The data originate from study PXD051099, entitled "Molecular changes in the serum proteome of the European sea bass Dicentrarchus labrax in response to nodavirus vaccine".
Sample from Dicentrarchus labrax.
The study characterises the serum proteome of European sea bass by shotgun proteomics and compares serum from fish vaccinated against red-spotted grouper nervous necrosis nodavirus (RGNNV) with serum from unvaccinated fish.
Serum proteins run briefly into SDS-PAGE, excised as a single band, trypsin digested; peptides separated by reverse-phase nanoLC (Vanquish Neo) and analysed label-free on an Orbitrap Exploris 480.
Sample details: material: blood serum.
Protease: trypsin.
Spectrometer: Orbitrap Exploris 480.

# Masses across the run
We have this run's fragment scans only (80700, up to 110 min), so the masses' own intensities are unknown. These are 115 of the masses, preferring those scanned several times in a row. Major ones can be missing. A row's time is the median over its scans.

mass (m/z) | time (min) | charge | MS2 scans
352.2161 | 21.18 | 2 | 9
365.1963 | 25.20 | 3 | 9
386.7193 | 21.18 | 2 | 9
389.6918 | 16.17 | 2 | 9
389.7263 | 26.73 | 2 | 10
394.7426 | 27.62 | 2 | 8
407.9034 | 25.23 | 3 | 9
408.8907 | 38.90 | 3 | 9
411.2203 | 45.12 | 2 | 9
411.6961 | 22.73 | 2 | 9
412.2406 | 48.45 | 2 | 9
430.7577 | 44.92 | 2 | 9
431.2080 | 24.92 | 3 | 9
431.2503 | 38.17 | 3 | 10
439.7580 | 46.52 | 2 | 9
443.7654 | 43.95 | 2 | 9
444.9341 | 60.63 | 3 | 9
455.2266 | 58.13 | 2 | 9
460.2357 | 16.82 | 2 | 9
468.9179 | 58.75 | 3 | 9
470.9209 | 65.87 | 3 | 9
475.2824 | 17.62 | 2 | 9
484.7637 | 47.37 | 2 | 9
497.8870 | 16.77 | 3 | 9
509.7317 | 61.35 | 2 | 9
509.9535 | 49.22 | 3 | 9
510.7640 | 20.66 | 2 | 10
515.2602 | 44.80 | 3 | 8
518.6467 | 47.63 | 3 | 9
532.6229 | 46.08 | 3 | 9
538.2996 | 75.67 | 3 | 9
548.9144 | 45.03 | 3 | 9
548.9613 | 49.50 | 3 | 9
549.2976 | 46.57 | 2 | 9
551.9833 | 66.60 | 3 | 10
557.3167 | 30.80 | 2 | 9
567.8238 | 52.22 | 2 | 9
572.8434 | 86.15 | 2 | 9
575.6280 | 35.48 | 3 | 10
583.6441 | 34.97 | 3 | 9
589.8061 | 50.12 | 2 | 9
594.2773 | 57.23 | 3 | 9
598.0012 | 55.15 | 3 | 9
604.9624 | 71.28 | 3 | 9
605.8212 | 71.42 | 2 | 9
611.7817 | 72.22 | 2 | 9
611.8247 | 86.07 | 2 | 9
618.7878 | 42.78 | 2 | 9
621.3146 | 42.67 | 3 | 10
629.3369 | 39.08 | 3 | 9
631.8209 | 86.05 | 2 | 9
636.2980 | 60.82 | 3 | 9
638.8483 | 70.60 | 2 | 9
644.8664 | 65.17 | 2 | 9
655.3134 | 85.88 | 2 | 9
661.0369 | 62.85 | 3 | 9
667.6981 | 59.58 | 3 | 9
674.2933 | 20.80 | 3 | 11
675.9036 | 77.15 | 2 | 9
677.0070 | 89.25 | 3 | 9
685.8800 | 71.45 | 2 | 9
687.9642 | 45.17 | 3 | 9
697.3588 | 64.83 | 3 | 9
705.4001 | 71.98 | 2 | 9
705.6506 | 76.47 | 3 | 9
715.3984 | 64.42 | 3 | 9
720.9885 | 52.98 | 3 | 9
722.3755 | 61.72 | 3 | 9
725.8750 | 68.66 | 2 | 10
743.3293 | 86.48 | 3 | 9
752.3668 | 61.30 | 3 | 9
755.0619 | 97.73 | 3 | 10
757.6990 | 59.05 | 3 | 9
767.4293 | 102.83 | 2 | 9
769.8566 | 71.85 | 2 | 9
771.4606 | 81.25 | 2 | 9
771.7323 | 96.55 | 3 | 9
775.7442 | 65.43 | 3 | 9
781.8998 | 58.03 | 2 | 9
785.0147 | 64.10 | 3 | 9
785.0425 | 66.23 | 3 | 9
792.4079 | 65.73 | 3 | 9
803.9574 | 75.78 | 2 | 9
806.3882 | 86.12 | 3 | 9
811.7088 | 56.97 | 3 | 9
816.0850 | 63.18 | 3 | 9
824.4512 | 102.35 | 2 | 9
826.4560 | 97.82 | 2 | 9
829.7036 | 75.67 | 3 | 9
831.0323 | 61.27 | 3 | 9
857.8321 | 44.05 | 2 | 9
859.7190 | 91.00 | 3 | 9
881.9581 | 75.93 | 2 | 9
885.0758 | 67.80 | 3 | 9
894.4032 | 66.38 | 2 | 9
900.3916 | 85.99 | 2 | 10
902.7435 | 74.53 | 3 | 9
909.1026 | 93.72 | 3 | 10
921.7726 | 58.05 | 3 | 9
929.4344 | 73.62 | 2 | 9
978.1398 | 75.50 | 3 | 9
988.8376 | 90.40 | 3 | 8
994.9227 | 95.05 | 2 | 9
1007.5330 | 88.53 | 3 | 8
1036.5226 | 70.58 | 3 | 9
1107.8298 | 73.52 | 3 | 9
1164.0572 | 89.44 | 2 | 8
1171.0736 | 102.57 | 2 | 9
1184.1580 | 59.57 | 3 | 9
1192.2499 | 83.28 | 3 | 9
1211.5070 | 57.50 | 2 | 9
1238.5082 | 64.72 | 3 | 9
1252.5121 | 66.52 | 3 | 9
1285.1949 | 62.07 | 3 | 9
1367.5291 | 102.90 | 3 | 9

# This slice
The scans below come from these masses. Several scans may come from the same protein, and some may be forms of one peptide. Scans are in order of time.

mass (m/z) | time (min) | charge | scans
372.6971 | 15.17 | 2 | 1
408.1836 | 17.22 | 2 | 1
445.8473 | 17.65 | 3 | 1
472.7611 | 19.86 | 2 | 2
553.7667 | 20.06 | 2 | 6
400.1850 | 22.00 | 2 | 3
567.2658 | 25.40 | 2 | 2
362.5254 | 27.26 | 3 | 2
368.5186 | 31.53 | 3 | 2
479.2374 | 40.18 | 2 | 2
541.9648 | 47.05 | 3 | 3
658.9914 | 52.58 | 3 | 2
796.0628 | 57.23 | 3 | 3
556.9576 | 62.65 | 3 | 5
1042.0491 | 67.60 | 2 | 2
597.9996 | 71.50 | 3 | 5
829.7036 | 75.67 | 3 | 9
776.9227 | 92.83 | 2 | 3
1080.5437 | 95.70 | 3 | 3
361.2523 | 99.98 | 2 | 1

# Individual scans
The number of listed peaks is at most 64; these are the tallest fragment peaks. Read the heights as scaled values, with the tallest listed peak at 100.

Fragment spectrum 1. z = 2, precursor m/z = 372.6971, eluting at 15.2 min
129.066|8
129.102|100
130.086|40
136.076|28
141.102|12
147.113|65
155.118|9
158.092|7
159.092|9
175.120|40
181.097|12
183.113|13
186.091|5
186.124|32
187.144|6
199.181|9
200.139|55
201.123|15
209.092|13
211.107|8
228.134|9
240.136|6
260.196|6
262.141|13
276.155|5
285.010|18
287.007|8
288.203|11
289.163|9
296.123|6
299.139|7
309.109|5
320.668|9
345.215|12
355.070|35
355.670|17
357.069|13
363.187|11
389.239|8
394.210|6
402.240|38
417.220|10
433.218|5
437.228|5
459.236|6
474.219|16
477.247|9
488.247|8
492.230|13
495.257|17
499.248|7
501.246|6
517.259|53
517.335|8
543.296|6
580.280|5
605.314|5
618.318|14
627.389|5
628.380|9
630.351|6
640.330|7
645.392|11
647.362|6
Peak labels:
129.102: y1-H2O
130.086: y1-NH3
147.113: y1
200.139: a2
211.107: b2-NH3
228.134: b2
345.215: y3
402.240: y4
499.248: y5-H2O
517.259: y5
580.280: b6-H2O
630.351: y6
Proposed sequence: NIN(+0.98)GPTK (prob. 99%)
Source protein: Fibronectin (fn1b, A0A8C4HY70)

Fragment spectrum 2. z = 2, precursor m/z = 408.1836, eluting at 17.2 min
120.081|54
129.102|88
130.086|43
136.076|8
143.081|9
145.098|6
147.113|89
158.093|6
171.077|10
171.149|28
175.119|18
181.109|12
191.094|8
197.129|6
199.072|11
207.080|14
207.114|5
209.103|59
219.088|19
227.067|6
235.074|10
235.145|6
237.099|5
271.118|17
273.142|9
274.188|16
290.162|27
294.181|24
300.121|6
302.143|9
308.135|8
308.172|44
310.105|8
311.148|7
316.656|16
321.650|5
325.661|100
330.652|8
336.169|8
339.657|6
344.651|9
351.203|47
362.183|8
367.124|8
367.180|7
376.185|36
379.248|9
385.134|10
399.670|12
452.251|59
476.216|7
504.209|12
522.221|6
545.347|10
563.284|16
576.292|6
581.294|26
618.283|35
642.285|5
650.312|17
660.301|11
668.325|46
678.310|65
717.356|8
Peak labels:
120.081: Imm-F
129.102: y1-H2O
130.086: y1-NH3
147.113: y1
171.077: b2-CH4SO
207.080: a2
235.074: b2
294.181: y2
300.121: b3-CH4SO
325.661: y6-H2O++
351.203: y3
376.185: precursor-CH4SO++
399.670: precursor-NH3++
452.251: y4
563.284: y5-H2O
581.294: y5
650.312: y6-H2O
668.325: y6
Proposed sequence: M(+15.99)SETGFK (prob. 99%)
Source protein: Fibronectin (fn1b, A0A8C4HY70)

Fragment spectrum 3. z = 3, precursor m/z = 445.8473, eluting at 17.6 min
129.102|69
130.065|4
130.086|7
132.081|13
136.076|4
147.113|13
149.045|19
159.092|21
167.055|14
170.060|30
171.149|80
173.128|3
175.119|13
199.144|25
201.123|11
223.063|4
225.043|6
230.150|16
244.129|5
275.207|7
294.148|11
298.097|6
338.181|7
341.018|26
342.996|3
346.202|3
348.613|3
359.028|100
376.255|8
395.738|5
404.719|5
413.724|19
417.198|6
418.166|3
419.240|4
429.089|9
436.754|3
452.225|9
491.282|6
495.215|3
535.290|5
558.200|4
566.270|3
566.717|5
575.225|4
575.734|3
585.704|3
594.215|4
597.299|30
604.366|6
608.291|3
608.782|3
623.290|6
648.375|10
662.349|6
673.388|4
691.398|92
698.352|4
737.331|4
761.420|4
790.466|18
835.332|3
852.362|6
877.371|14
Peak labels:
136.076: Imm-Y
159.092: Imm-W
175.119: y1
338.181: y2
348.613: b5-NH3++
418.166: y7-NH3++
452.225: y3
495.215: y8++
566.270: y4
566.717: y9-NH3++
575.225: y9++
623.290: y5
737.331: y6
835.332: y7-NH3
852.362: y7
Proposed sequence: WC(+57.02)HDNGNNYR (prob. 90%)
Source protein: Fibronectin (fn1b, A0A8C4HY70)

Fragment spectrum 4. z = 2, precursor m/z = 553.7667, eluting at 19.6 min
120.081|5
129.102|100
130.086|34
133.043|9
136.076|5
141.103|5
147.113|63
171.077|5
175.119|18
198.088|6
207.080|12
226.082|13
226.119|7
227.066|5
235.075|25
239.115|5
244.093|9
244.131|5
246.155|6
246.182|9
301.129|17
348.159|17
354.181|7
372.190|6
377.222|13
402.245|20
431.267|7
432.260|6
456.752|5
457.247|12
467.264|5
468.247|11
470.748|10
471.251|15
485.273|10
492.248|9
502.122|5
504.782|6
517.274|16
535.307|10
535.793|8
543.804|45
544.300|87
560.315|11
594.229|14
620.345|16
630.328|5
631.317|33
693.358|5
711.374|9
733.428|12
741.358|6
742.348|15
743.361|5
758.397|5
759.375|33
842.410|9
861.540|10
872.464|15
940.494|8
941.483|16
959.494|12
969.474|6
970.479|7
Peak labels: nothing assigned
Proposed sequence: not identified

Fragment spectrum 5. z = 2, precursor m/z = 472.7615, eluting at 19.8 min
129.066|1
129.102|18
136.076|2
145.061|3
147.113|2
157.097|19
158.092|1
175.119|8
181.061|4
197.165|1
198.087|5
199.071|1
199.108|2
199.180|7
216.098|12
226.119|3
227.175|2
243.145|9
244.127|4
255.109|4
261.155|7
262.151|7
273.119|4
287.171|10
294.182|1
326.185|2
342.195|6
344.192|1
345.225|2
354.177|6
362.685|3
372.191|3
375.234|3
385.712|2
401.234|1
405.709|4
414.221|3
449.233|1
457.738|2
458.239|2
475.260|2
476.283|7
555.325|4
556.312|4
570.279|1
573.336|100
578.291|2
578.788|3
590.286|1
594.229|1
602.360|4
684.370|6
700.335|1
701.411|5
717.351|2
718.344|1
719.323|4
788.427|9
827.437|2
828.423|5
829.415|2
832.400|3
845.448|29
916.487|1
Peak labels:
129.102: a2
145.061: int(GS)
157.097: b2
158.092: y1-NH3
175.119: y1
198.087: int(SQ-H2O)
199.108: int(PT)
216.098: int(SQ)
226.119: b3-H2O
244.127: b3
255.109: int(GSQ-H2O)
262.151: y2
273.119: int(GSQ)
287.171: y5++
342.195: y6-H2O++
344.192: a4
354.177: b4-H2O
372.191: b4
375.234: y3
385.712: y7-H2O++
414.221: y8-H2O++
476.283: y4
555.325: y5-H2O
556.312: y5-NH3
573.336: y5
684.370: y6-NH3
788.427: y7
827.437: y8-H2O
828.423: y8-NH3
845.448: y8
Proposed sequence: VGSQPTISR (prob. 99%)
Source protein: Fibronectin (fn1b, A0A8C4HY70)

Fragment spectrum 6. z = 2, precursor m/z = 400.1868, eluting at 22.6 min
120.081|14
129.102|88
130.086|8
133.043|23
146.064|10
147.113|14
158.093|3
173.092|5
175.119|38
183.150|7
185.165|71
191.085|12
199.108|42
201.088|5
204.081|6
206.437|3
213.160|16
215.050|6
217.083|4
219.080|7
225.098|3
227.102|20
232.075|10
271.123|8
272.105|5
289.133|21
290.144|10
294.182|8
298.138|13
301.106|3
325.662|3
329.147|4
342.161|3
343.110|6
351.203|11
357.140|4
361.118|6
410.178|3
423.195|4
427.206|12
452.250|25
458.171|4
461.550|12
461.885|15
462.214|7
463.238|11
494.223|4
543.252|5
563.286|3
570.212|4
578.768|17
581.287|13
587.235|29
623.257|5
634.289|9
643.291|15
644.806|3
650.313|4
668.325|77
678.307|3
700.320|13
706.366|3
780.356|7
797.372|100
Compared with scan 2, this peptide measures about 15.99 Da lighter. Shared peaks include scan 2's y1, y2, y3, y4, y5 and y6. Moved by the same mass: that scan's b2 to 219.080.
Peak labels:
120.081: Imm-F
129.102: y1-H2O
130.086: y1-NH3
147.113: y1
191.085: a2
219.080: b2
294.182: y2
325.662: y6-H2O++
351.203: y3
452.250: y4
563.286: y5-H2O
581.287: y5
650.313: y6-H2O
668.325: y6
Proposed sequence: MSETGFK (prob. 99%)
Source protein: Fibronectin (fn1b, A0A8C4HY70)

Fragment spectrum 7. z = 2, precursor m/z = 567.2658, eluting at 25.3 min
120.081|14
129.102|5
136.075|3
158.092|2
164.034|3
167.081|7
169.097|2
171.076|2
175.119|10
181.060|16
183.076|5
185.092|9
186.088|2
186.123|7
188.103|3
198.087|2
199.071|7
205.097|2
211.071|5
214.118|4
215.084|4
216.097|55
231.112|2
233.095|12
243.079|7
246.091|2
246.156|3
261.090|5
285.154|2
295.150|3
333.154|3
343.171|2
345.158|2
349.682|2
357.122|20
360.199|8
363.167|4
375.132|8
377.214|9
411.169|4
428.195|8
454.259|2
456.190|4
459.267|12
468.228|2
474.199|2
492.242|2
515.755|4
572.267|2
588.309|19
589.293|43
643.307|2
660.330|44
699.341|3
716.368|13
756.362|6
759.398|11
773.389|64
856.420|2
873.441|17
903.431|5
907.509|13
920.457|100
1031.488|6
Peak labels:
158.092: y1-NH3
175.119: y1
233.095: a2
243.079: b2-H2O
261.090: b2
285.154: int(NVA)
295.150: y5++
345.158: int(MNV)
357.122: b3-H2O
375.132: b3
377.214: y3
456.190: b4-H2O
474.199: b4
492.242: y4
572.267: y5-NH3
589.293: y5
643.307: y6-NH3
660.330: y6
759.398: y7
856.420: y8-NH3
873.441: y8
Proposed sequence: EMNVAPDTTR (prob. 99%)
Source protein: Fibronectin (fn1b, A0A8C4HY70)

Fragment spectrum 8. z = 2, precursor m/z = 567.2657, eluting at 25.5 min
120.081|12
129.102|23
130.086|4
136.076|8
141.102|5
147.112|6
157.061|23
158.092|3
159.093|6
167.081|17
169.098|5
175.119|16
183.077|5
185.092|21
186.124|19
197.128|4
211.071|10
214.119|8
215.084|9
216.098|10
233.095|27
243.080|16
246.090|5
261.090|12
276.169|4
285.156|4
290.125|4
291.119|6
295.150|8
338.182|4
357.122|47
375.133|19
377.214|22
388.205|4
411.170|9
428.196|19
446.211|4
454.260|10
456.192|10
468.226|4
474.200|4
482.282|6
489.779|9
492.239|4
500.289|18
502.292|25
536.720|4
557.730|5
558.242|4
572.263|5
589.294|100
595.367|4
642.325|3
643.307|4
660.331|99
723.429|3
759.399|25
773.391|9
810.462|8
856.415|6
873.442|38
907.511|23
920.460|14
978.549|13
Same precursor as scan 7 and at about the same time. Recurring here: scan 7's y1, y3, y4, y5, y5++, y6, y7 and y8.
Peak labels:
141.102: int(AP-CO)
158.092: y1-NH3
169.098: int(AP)
175.119: y1
186.124: int(NV-CO)
214.119: int(NV)
233.095: a2
243.080: b2-H2O
246.090: int(MN)
261.090: b2
276.169: y2
285.156: int(NVA)
295.150: y5++
357.122: b3-H2O
375.133: b3
377.214: y3
456.192: b4-H2O
474.200: b4
492.239: y4
572.263: y5-NH3
589.294: y5
642.325: y6-H2O
643.307: y6-NH3
660.331: y6
759.399: y7
856.415: y8-NH3
873.442: y8
Proposed sequence: EMNVAPDTTR (prob. 99%)
Source protein: Fibronectin (fn1b, A0A8C4HY70)

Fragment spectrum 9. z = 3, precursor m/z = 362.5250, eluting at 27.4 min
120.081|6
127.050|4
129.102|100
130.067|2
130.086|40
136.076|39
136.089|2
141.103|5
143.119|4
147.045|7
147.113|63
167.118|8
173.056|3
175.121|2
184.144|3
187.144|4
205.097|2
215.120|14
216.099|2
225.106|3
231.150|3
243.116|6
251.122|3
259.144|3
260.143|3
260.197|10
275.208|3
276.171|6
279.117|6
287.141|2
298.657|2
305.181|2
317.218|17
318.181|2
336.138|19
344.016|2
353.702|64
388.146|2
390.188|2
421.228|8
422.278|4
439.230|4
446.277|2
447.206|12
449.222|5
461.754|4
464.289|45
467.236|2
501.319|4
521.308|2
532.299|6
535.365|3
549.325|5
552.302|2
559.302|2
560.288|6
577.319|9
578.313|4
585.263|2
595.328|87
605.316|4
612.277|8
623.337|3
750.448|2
Peak labels:
120.081: Imm-F
129.102: y1-H2O
130.086: y1-NH3
136.076: Imm-Y
147.113: y1
275.208: y2
388.146: int(GDNT)
422.278: y3
461.754: y8++
535.365: y4
750.448: y6
Proposed sequence: YGDNTLFKK (prob. 98%)
Source protein: Fibronectin (fn1b, A0A8C4HY70)

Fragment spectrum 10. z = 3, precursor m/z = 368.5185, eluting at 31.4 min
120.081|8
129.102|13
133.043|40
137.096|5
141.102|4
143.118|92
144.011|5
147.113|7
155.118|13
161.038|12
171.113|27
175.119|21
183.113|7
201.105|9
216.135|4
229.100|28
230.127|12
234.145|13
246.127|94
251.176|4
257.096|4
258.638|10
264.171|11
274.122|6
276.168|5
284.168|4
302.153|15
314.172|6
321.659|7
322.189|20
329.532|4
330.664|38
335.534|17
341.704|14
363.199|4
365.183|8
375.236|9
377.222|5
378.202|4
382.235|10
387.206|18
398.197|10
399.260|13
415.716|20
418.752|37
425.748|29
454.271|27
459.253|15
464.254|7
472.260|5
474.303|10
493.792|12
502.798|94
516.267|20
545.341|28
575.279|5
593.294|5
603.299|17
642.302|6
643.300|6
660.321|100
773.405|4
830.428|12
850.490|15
Peak labels:
120.081: Imm-F
133.043: a1
143.118: int(LG-CO)
171.113: int(LG)
175.119: y1
230.127: y3++
246.127: a2
258.638: y4++
274.122: b2
302.153: y5++
321.659: y6-H2O++
322.189: y2
330.664: y6++
378.202: y7-H2O++
387.206: y7++
415.716: y8++
472.260: y9++
516.267: y4
603.299: y5
643.300: y6-NH3
660.321: y6
773.405: y7
830.428: y8
Proposed sequence: C(+57.02)LGLGSGHFR (prob. 99%)
Source protein: Fibronectin (fn1b, A0A8C4HY70)

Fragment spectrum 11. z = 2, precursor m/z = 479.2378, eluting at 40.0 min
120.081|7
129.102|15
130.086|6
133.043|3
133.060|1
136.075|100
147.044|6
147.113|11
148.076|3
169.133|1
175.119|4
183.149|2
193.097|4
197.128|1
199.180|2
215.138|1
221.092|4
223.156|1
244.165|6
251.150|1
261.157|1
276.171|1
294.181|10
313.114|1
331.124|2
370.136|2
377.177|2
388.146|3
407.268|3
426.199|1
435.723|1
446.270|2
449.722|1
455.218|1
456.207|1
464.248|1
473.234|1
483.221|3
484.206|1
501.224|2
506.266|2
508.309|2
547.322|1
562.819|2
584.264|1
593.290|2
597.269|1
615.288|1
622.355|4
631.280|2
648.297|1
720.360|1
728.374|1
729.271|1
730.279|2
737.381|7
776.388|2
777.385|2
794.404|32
Relative to scan 9, this peptide measures about 128.09 Da lighter. Shared peaks include that scan's y1. Shifted by that mass: that scan's y3 to 294.181 (y2 here), y4 to 407.268 (y3 here), y6 to 622.355 (y5 here).
Peak labels:
120.081: Imm-F
129.102: y1-H2O
130.086: y1-NH3
136.075: Imm-Y
147.113: y1
193.097: a2
197.128: int(TL-H2O)
215.138: int(TL)
221.092: b2
276.171: y2-H2O
294.181: y2
313.114: int(DNT-H2O)
331.124: int(DNT)
388.146: int(GDNT)
407.268: y3
508.309: y4
622.355: y5
720.360: y6-NH3
737.381: y6
776.388: y7-H2O
777.385: y7-NH3
794.404: y7
Proposed sequence: YGDNTLFK (prob. 99%)
Source protein: Fibronectin (fn1b, A0A8C4HY70)
Apparently also in the isolation window: AAAHYTLIEGYPK, 3+, precursor 478.59. Ions: y2 244.165, y4 464.248, y5 593.290, b6 615.288, b7 728.374

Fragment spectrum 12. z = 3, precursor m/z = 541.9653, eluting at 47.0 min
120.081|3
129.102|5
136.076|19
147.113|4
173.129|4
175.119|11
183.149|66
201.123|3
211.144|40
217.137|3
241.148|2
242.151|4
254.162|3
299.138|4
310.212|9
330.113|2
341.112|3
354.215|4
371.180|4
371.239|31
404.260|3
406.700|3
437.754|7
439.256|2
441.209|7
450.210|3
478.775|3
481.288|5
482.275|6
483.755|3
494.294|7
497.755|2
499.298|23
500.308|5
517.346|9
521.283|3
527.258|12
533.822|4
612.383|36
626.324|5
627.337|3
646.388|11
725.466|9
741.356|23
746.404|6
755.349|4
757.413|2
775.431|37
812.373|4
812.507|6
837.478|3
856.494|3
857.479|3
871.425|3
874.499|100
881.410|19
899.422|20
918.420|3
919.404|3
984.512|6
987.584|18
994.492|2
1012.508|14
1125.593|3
Peak labels:
175.119: y1
254.162: b2
354.215: y3-NH3
371.180: b7++
371.239: y3
406.700: b8++
441.209: b9-H2O++
450.210: b9++
481.288: y4-H2O
482.275: y4-NH3
497.755: b10-H2O++
499.298: y4
527.258: b5
612.383: y5
626.324: b6
627.337: b12++
725.466: y6
741.356: b7
812.507: y7
871.425: a9
881.410: b9-H2O
899.422: b9
984.512: a10
994.492: b10-H2O
1012.508: b10
1125.593: b11
Proposed sequence: RPGTDVDASLLQPVR (prob. 99%)
Source protein: Fibronectin (fn1b, A0A8C4HY70)

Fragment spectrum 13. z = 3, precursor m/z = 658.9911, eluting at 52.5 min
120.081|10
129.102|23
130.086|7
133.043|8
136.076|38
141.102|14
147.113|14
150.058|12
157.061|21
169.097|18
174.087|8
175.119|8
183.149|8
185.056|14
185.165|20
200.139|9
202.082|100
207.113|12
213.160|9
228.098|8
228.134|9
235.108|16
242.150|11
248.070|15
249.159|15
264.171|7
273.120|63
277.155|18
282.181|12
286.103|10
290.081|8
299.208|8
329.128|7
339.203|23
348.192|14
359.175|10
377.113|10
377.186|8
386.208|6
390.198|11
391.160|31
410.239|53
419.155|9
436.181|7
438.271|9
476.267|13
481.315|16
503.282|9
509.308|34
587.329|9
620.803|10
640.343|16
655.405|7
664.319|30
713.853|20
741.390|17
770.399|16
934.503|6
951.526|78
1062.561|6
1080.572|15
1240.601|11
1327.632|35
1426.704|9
Peak labels:
129.102: y1-H2O
130.086: y1-NH3
133.043: Imm-C(cam)
136.076: Imm-Y
147.113: y1
174.087: a2
185.056: b2-NH3
185.165: int(LV-CO)
200.139: int(LN-CO)
202.082: b2
207.113: int(AY-CO)
213.160: int(LV)
228.134: int(LN)
235.108: int(AY)
248.070: int(SC(+57.02))
249.159: int(YL-CO)
273.120: b3
277.155: int(YL)
290.081: int(C(+57.02)E)
348.192: int(AYL)
377.113: int(SC(+57.02)E)
390.198: y3
419.155: b4-NH3
436.181: b4
476.267: y8++
503.282: y4
620.803: y10++
640.343: y5
664.319: y11++
713.853: y12++
741.390: y6
770.399: y13++
934.503: y8-NH3
951.526: y8
1062.561: y9-H2O
1080.572: y9
1240.601: y10
1327.632: y11
1426.704: y12
Proposed sequence: SNAYLVSC(+57.02)EPLTHLNEK (prob. 99%)
Source protein: Fibronectin (fn1b, A0A8C4HY70)

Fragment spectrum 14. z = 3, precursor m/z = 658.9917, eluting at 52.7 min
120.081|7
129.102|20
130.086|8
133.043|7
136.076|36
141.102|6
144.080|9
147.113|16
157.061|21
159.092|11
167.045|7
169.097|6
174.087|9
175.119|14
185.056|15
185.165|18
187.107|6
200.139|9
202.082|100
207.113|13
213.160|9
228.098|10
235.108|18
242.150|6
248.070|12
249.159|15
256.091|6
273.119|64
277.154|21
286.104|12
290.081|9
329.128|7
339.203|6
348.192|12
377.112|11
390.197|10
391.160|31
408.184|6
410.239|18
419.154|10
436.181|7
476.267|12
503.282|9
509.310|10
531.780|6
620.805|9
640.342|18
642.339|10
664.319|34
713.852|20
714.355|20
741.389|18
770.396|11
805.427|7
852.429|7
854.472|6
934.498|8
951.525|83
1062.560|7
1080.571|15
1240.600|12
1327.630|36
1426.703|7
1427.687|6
The same precursor as scan 13 and at about the same time. Shared peaks include scan 13's y9, y10, y10++, y11, y11++, y12, y12++ and y13++.
Peak labels:
129.102: y1-H2O
130.086: y1-NH3
133.043: Imm-C(cam)
136.076: Imm-Y
147.113: y1
169.097: int(VS-H2O)
174.087: a2
185.056: b2-NH3
185.165: int(LV-CO)
187.107: int(VS)
202.082: b2
207.113: int(AY-CO)
213.160: int(LV)
235.108: int(AY)
248.070: int(SC(+57.02))
249.159: int(YL-CO)
256.091: b3-NH3
273.119: b3
277.154: int(YL)
290.081: int(C(+57.02)E)
348.192: int(AYL)
377.112: int(SC(+57.02)E)
390.197: y3
419.154: b4-NH3
436.181: b4
476.267: y8++
503.282: y4
531.780: y9-H2O++
620.805: y10++
640.342: y5
664.319: y11++
713.852: y12++
714.355: y12++ isotope
741.389: y6
770.396: y13++
854.472: y7
934.498: y8-NH3
951.525: y8
1062.560: y9-H2O
1080.571: y9
1240.600: y10
1327.630: y11
1426.703: y12
Proposed sequence: SNAYLVSC(+57.02)EPLTHLNEK (prob. 99%)
Source protein: Fibronectin (fn1b, A0A8C4HY70)

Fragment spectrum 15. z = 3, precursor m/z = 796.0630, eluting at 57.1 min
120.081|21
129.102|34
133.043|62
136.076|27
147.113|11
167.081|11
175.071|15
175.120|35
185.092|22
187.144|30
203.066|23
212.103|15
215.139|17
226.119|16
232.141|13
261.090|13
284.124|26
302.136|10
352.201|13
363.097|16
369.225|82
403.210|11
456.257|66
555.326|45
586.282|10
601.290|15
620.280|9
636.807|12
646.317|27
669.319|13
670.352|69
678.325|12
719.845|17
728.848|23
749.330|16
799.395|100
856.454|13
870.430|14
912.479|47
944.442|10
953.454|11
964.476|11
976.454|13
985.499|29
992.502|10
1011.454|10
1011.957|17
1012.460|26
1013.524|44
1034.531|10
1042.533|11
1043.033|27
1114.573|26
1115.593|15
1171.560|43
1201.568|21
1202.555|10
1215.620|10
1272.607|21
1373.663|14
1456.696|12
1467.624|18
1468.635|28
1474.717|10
Peak labels:
167.081: int(SP-H2O)
175.071: a2
175.120: y1
185.092: int(SP)
187.144: int(TL-CO)
203.066: b2
215.139: int(TL)
284.124: b3-H2O
302.136: b3
352.201: y3-NH3
369.225: y3
456.257: y4
555.326: y5
586.282: b11++
636.807: b12++
646.317: b6
670.352: y6
678.325: b13-H2O++
728.848: b14-H2O++
799.395: y7
856.454: b8
912.479: y8
985.499: b9
992.502: y18++
1013.524: y9
1043.033: y19++
1114.573: y10
1171.560: b11
1215.620: y11
1272.607: b12
1373.663: b13
1456.696: b14-H2O
1474.717: b14
Proposed sequence: DSVTSRPLEGETTTLEDVSPPR (prob. 99%)
Source protein: Fibronectin (fn1b, A0A8C4HY70)

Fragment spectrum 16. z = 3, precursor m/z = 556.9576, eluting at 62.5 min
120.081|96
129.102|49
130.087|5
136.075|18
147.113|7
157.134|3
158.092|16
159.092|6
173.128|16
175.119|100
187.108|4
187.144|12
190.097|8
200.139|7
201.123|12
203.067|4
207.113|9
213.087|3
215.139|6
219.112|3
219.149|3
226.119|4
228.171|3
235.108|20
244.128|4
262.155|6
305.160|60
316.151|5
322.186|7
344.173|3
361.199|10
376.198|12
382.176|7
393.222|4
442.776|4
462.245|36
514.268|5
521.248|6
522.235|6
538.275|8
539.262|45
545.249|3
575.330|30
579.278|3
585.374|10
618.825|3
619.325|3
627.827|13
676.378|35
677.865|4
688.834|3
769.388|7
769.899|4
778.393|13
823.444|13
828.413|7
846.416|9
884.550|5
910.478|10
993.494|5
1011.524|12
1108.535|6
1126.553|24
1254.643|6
Peak labels:
120.081: Imm-F
158.092: y1-NH3
159.092: Imm-W
173.128: a2
175.119: y1
187.144: int(TL-CO)
201.123: b2
203.067: int(SD)
207.113: int(SF-CO)
215.139: int(TL)
228.171: int(VK)
235.108: int(SF)
244.128: int(KD)
316.151: b3
344.173: y2-NH3
361.199: y2
462.245: y3
539.262: b10-NH3++
575.330: y4
618.825: y10-H2O++
619.325: y10-H2O++ isotope
627.827: y10++
676.378: y5
769.388: y13-H2O++
778.393: y13++
823.444: y6
828.413: b8-H2O
846.416: b8
910.478: y7
993.494: b9
1011.524: y8
1108.535: y9-H2O
1126.553: y9
1254.643: y10
Proposed sequence: ISDVKDTSFTLTWR (prob. 99%)
Source protein: Fibronectin (fn1b, A0A8C4HY70)

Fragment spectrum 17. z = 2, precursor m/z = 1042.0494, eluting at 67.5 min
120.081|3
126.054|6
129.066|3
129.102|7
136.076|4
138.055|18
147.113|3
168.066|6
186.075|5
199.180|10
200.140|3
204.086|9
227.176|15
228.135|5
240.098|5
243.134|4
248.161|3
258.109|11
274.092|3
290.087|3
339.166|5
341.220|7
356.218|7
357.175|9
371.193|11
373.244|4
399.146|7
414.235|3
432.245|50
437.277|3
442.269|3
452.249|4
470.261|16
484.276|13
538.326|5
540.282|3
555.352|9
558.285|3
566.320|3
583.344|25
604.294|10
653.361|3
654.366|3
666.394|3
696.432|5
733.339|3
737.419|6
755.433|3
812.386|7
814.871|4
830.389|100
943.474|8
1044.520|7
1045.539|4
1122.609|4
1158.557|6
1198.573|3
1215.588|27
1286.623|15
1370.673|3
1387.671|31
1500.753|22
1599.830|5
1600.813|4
Peak labels:
129.066: int(AG)
129.102: y1-H2O
147.113: y1
199.180: a2
200.140: int(QV-CO)
227.176: b2
228.135: int(QV)
240.098: int(EQ-H2O)
243.134: int(LE)
248.161: y2
258.109: int(EQ)
339.166: int(EQV-H2O)
341.220: int(QVI)
356.218: b3
357.175: int(EQV)
371.193: int(LEQ)
414.235: y4-H2O
432.245: y4
442.269: int(QVIT)
470.261: int(LEQV)
484.276: b4
555.352: a5
566.320: b5-NH3
583.344: b5
604.294: y6
696.432: b6
733.339: y7
812.386: y8-H2O
830.389: y8
943.474: y9
1044.520: y10
1122.609: b11-H2O
1158.557: y11
1215.588: y12
1286.623: y13
1387.671: y14
1500.753: y15
1599.830: y16
Proposed sequence: ILEQVITAGNTIPEGDPSTK (prob. 99%)
Source protein: Fibronectin (fn1b, A0A8C4HY70)

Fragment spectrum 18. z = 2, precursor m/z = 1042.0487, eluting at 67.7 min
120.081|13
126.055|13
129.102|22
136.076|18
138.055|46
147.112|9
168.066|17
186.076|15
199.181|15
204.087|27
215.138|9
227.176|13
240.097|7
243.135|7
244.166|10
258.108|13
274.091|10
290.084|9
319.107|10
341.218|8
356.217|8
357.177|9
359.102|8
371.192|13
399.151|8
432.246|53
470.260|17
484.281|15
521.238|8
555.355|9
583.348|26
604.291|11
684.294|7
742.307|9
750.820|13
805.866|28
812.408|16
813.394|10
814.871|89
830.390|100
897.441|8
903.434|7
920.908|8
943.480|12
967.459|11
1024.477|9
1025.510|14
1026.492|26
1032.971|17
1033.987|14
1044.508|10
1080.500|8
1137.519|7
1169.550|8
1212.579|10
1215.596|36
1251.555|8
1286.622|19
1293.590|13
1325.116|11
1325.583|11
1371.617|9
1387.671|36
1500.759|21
Same precursor as scan 17 and at about the same time. Shared peaks include scan 17's y6, y8, y9, y10, y12, y13, y14 and y15.
Peak labels:
129.102: y1-H2O
147.112: y1
199.181: a2
227.176: b2
341.218: int(QVI)
356.217: b3
357.177: int(EQV)
371.192: int(LEQ)
399.151: int(PEGD)
432.246: y4
470.260: int(LEQV)
484.281: b4
583.348: b5
604.291: y6
830.390: y8
943.480: y9
1026.492: y10-H2O
1044.508: y10
1215.596: y12
1286.622: y13
1387.671: y14
1500.759: y15
Proposed sequence: ILEQVITAGNTIPEGDPSTK (prob. 99%)
Source protein: Fibronectin (fn1b, A0A8C4HY70)

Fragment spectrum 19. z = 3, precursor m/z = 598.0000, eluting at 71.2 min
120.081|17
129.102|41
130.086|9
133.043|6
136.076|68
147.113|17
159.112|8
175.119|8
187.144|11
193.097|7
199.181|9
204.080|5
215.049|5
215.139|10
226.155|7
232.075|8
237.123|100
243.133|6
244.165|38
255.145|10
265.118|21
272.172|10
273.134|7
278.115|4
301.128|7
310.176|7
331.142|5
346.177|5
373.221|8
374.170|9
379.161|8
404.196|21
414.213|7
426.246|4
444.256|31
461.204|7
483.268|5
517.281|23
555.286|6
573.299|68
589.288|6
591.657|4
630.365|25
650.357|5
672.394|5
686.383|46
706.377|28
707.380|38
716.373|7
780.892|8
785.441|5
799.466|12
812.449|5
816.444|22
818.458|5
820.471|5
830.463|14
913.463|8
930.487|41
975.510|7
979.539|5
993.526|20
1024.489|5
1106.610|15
Peak labels:
136.076: Imm-Y
175.119: y1
255.145: y2-NH3
272.172: y2
373.221: y3
426.246: y4-H2O
444.256: y4
555.286: y5-H2O
573.299: y5
672.394: b6
686.383: y6
799.466: y7
812.449: b8-H2O
830.463: b8
975.510: b9-H2O
993.526: b9
1106.610: b10
Proposed sequence: SKIETITGYLIEATPR (prob. 98%)
Source protein: Fibronectin (fn1b, A0A8C4HY70)
Apparently also in the isolation window: TYNWLLC(+57.02)PK, 2+, precursor 597.80. Ions: y1 147.113, y2 244.165, b2 265.118, b3 379.161, y3 404.196, y4 517.281, y5 630.365, y6 816.444, y7 930.487

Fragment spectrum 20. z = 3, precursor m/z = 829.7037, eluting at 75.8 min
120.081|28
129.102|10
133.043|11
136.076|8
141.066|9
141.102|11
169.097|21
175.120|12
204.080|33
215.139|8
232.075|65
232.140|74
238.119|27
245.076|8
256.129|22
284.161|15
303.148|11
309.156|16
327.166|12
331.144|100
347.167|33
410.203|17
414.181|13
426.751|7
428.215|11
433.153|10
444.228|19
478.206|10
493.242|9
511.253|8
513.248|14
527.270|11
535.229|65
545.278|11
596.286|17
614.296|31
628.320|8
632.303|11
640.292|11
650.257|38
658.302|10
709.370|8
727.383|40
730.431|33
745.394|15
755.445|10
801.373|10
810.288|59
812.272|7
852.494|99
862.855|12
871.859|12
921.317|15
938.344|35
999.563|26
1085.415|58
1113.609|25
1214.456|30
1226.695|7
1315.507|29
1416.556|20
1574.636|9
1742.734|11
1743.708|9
Peak labels: nothing assigned
Proposed sequence: not identified
Seems to contain ions of: STDELNFPPALTTPR, 2+, precursor 829.92. Ions: y1 175.120, y7 755.445, y8 852.494, y9 999.563, y10 1113.609, y11 1226.695

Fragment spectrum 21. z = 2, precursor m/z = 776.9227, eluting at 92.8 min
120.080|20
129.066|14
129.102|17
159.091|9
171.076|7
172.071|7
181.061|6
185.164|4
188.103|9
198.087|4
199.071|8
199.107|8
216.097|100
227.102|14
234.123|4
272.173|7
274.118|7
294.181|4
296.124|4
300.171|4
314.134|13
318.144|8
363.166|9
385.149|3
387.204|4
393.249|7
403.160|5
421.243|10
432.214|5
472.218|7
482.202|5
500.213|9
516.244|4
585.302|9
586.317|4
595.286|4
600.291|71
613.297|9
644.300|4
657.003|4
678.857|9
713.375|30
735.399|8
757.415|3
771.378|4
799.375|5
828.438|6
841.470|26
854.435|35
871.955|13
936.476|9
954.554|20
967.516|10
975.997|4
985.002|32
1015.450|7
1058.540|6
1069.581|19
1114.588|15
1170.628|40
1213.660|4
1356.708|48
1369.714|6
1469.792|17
Peak labels:
120.080: Imm-F
199.107: a2
227.102: b2
421.243: b4-H2O
432.214: y4
586.317: b5
644.300: y6
854.435: y8
967.516: y9
1114.588: y10
1213.660: y11
Proposed sequence: EPLVFLPLPDAEGR (prob. 99%)
Source protein: Fibronectin (fn1b, A0A8C4HY70)

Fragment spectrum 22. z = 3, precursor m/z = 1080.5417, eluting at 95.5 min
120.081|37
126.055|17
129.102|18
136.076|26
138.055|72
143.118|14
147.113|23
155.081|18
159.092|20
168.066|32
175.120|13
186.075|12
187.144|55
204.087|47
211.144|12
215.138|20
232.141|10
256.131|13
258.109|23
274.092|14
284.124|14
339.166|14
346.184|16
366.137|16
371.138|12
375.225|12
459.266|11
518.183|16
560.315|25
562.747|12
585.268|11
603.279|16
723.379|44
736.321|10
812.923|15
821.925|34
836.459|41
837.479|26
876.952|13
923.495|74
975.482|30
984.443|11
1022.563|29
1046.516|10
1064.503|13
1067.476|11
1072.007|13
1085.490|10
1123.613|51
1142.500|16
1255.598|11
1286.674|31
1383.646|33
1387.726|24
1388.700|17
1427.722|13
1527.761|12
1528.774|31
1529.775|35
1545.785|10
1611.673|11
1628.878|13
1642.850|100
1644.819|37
Peak labels:
120.081: Imm-F
136.076: Imm-Y
155.081: int(PG)
175.120: y1
187.144: a2
211.144: int(IP)
215.138: b2
232.141: y2
256.131: int(PGT)
284.124: int(PGE)
346.184: y3
459.266: y4
560.315: y5
723.379: y6
812.923: y15-H2O++
821.925: y15++
836.459: y7
876.952: y16-H2O++
923.495: y8
1022.563: y9
1123.613: y10
1286.674: y11
1387.726: y12
1528.774: y14-NH3
1529.775: y14-NH3 isotope
1545.785: y14
1642.850: y15
Proposed sequence: TIPGETSTYTFTGLQPGTTYTVSLYTLNGR (prob. 99%)
Source protein: Fibronectin (fn1b, A0A8C4HY70)

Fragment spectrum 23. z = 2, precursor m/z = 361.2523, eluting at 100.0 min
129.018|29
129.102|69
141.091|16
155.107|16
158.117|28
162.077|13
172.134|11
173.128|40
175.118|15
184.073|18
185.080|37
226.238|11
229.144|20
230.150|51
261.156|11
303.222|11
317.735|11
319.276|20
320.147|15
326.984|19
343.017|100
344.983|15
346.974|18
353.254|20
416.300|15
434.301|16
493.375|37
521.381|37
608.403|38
Peak labels: nothing assigned
Proposed sequence: no peptide assigned

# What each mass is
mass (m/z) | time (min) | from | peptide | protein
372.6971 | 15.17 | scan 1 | NIN(+0.98)GPTK | fn1b
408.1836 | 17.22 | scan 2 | M(+15.99)SETGFK | fn1b
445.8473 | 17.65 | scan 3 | WC(+57.02)HDNGNNYR | fn1b
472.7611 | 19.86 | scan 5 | VGSQPTISR | fn1b
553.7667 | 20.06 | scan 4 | unknown | -
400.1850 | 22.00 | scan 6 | MSETGFK | fn1b
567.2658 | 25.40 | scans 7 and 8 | EMNVAPDTTR | fn1b
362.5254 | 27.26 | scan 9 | YGDNTLFKK | fn1b
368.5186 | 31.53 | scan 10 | C(+57.02)LGLGSGHFR | fn1b
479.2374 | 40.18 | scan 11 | YGDNTLFK | fn1b
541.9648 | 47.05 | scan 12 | RPGTDVDASLLQPVR | fn1b
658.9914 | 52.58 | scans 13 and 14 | SNAYLVSC(+57.02)EPLTHLNEK | fn1b
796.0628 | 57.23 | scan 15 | DSVTSRPLEGETTTLEDVSPPR | fn1b
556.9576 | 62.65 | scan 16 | ISDVKDTSFTLTWR | fn1b
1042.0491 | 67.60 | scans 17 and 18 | ILEQVITAGNTIPEGDPSTK | fn1b
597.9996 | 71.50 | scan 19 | SKIETITGYLIEATPR | fn1b
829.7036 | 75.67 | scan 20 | unknown | -
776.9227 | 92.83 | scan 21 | EPLVFLPLPDAEGR | fn1b
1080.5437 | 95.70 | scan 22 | TIPGETSTYTFTGLQPGTTYTVSLYTLNGR | fn1b
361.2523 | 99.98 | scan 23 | unknown | -

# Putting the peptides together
- Scans 1, 2, 3, 5, 6, 7, 8, 9, 10, 11, 12, 13, 14, 15, 16, 17, 18, 19, 21 and 22: 16 peptides of Fibronectin (fn1b, A0A8C4HY70). These scans cover residues 1751-1767, 1788-1809, 1813-1881, 2063-2076, 2115-2131, 2170-2189, 2210-2216, 2221-2230, 2236-2245 and 2321-2344 of its 2368 residues.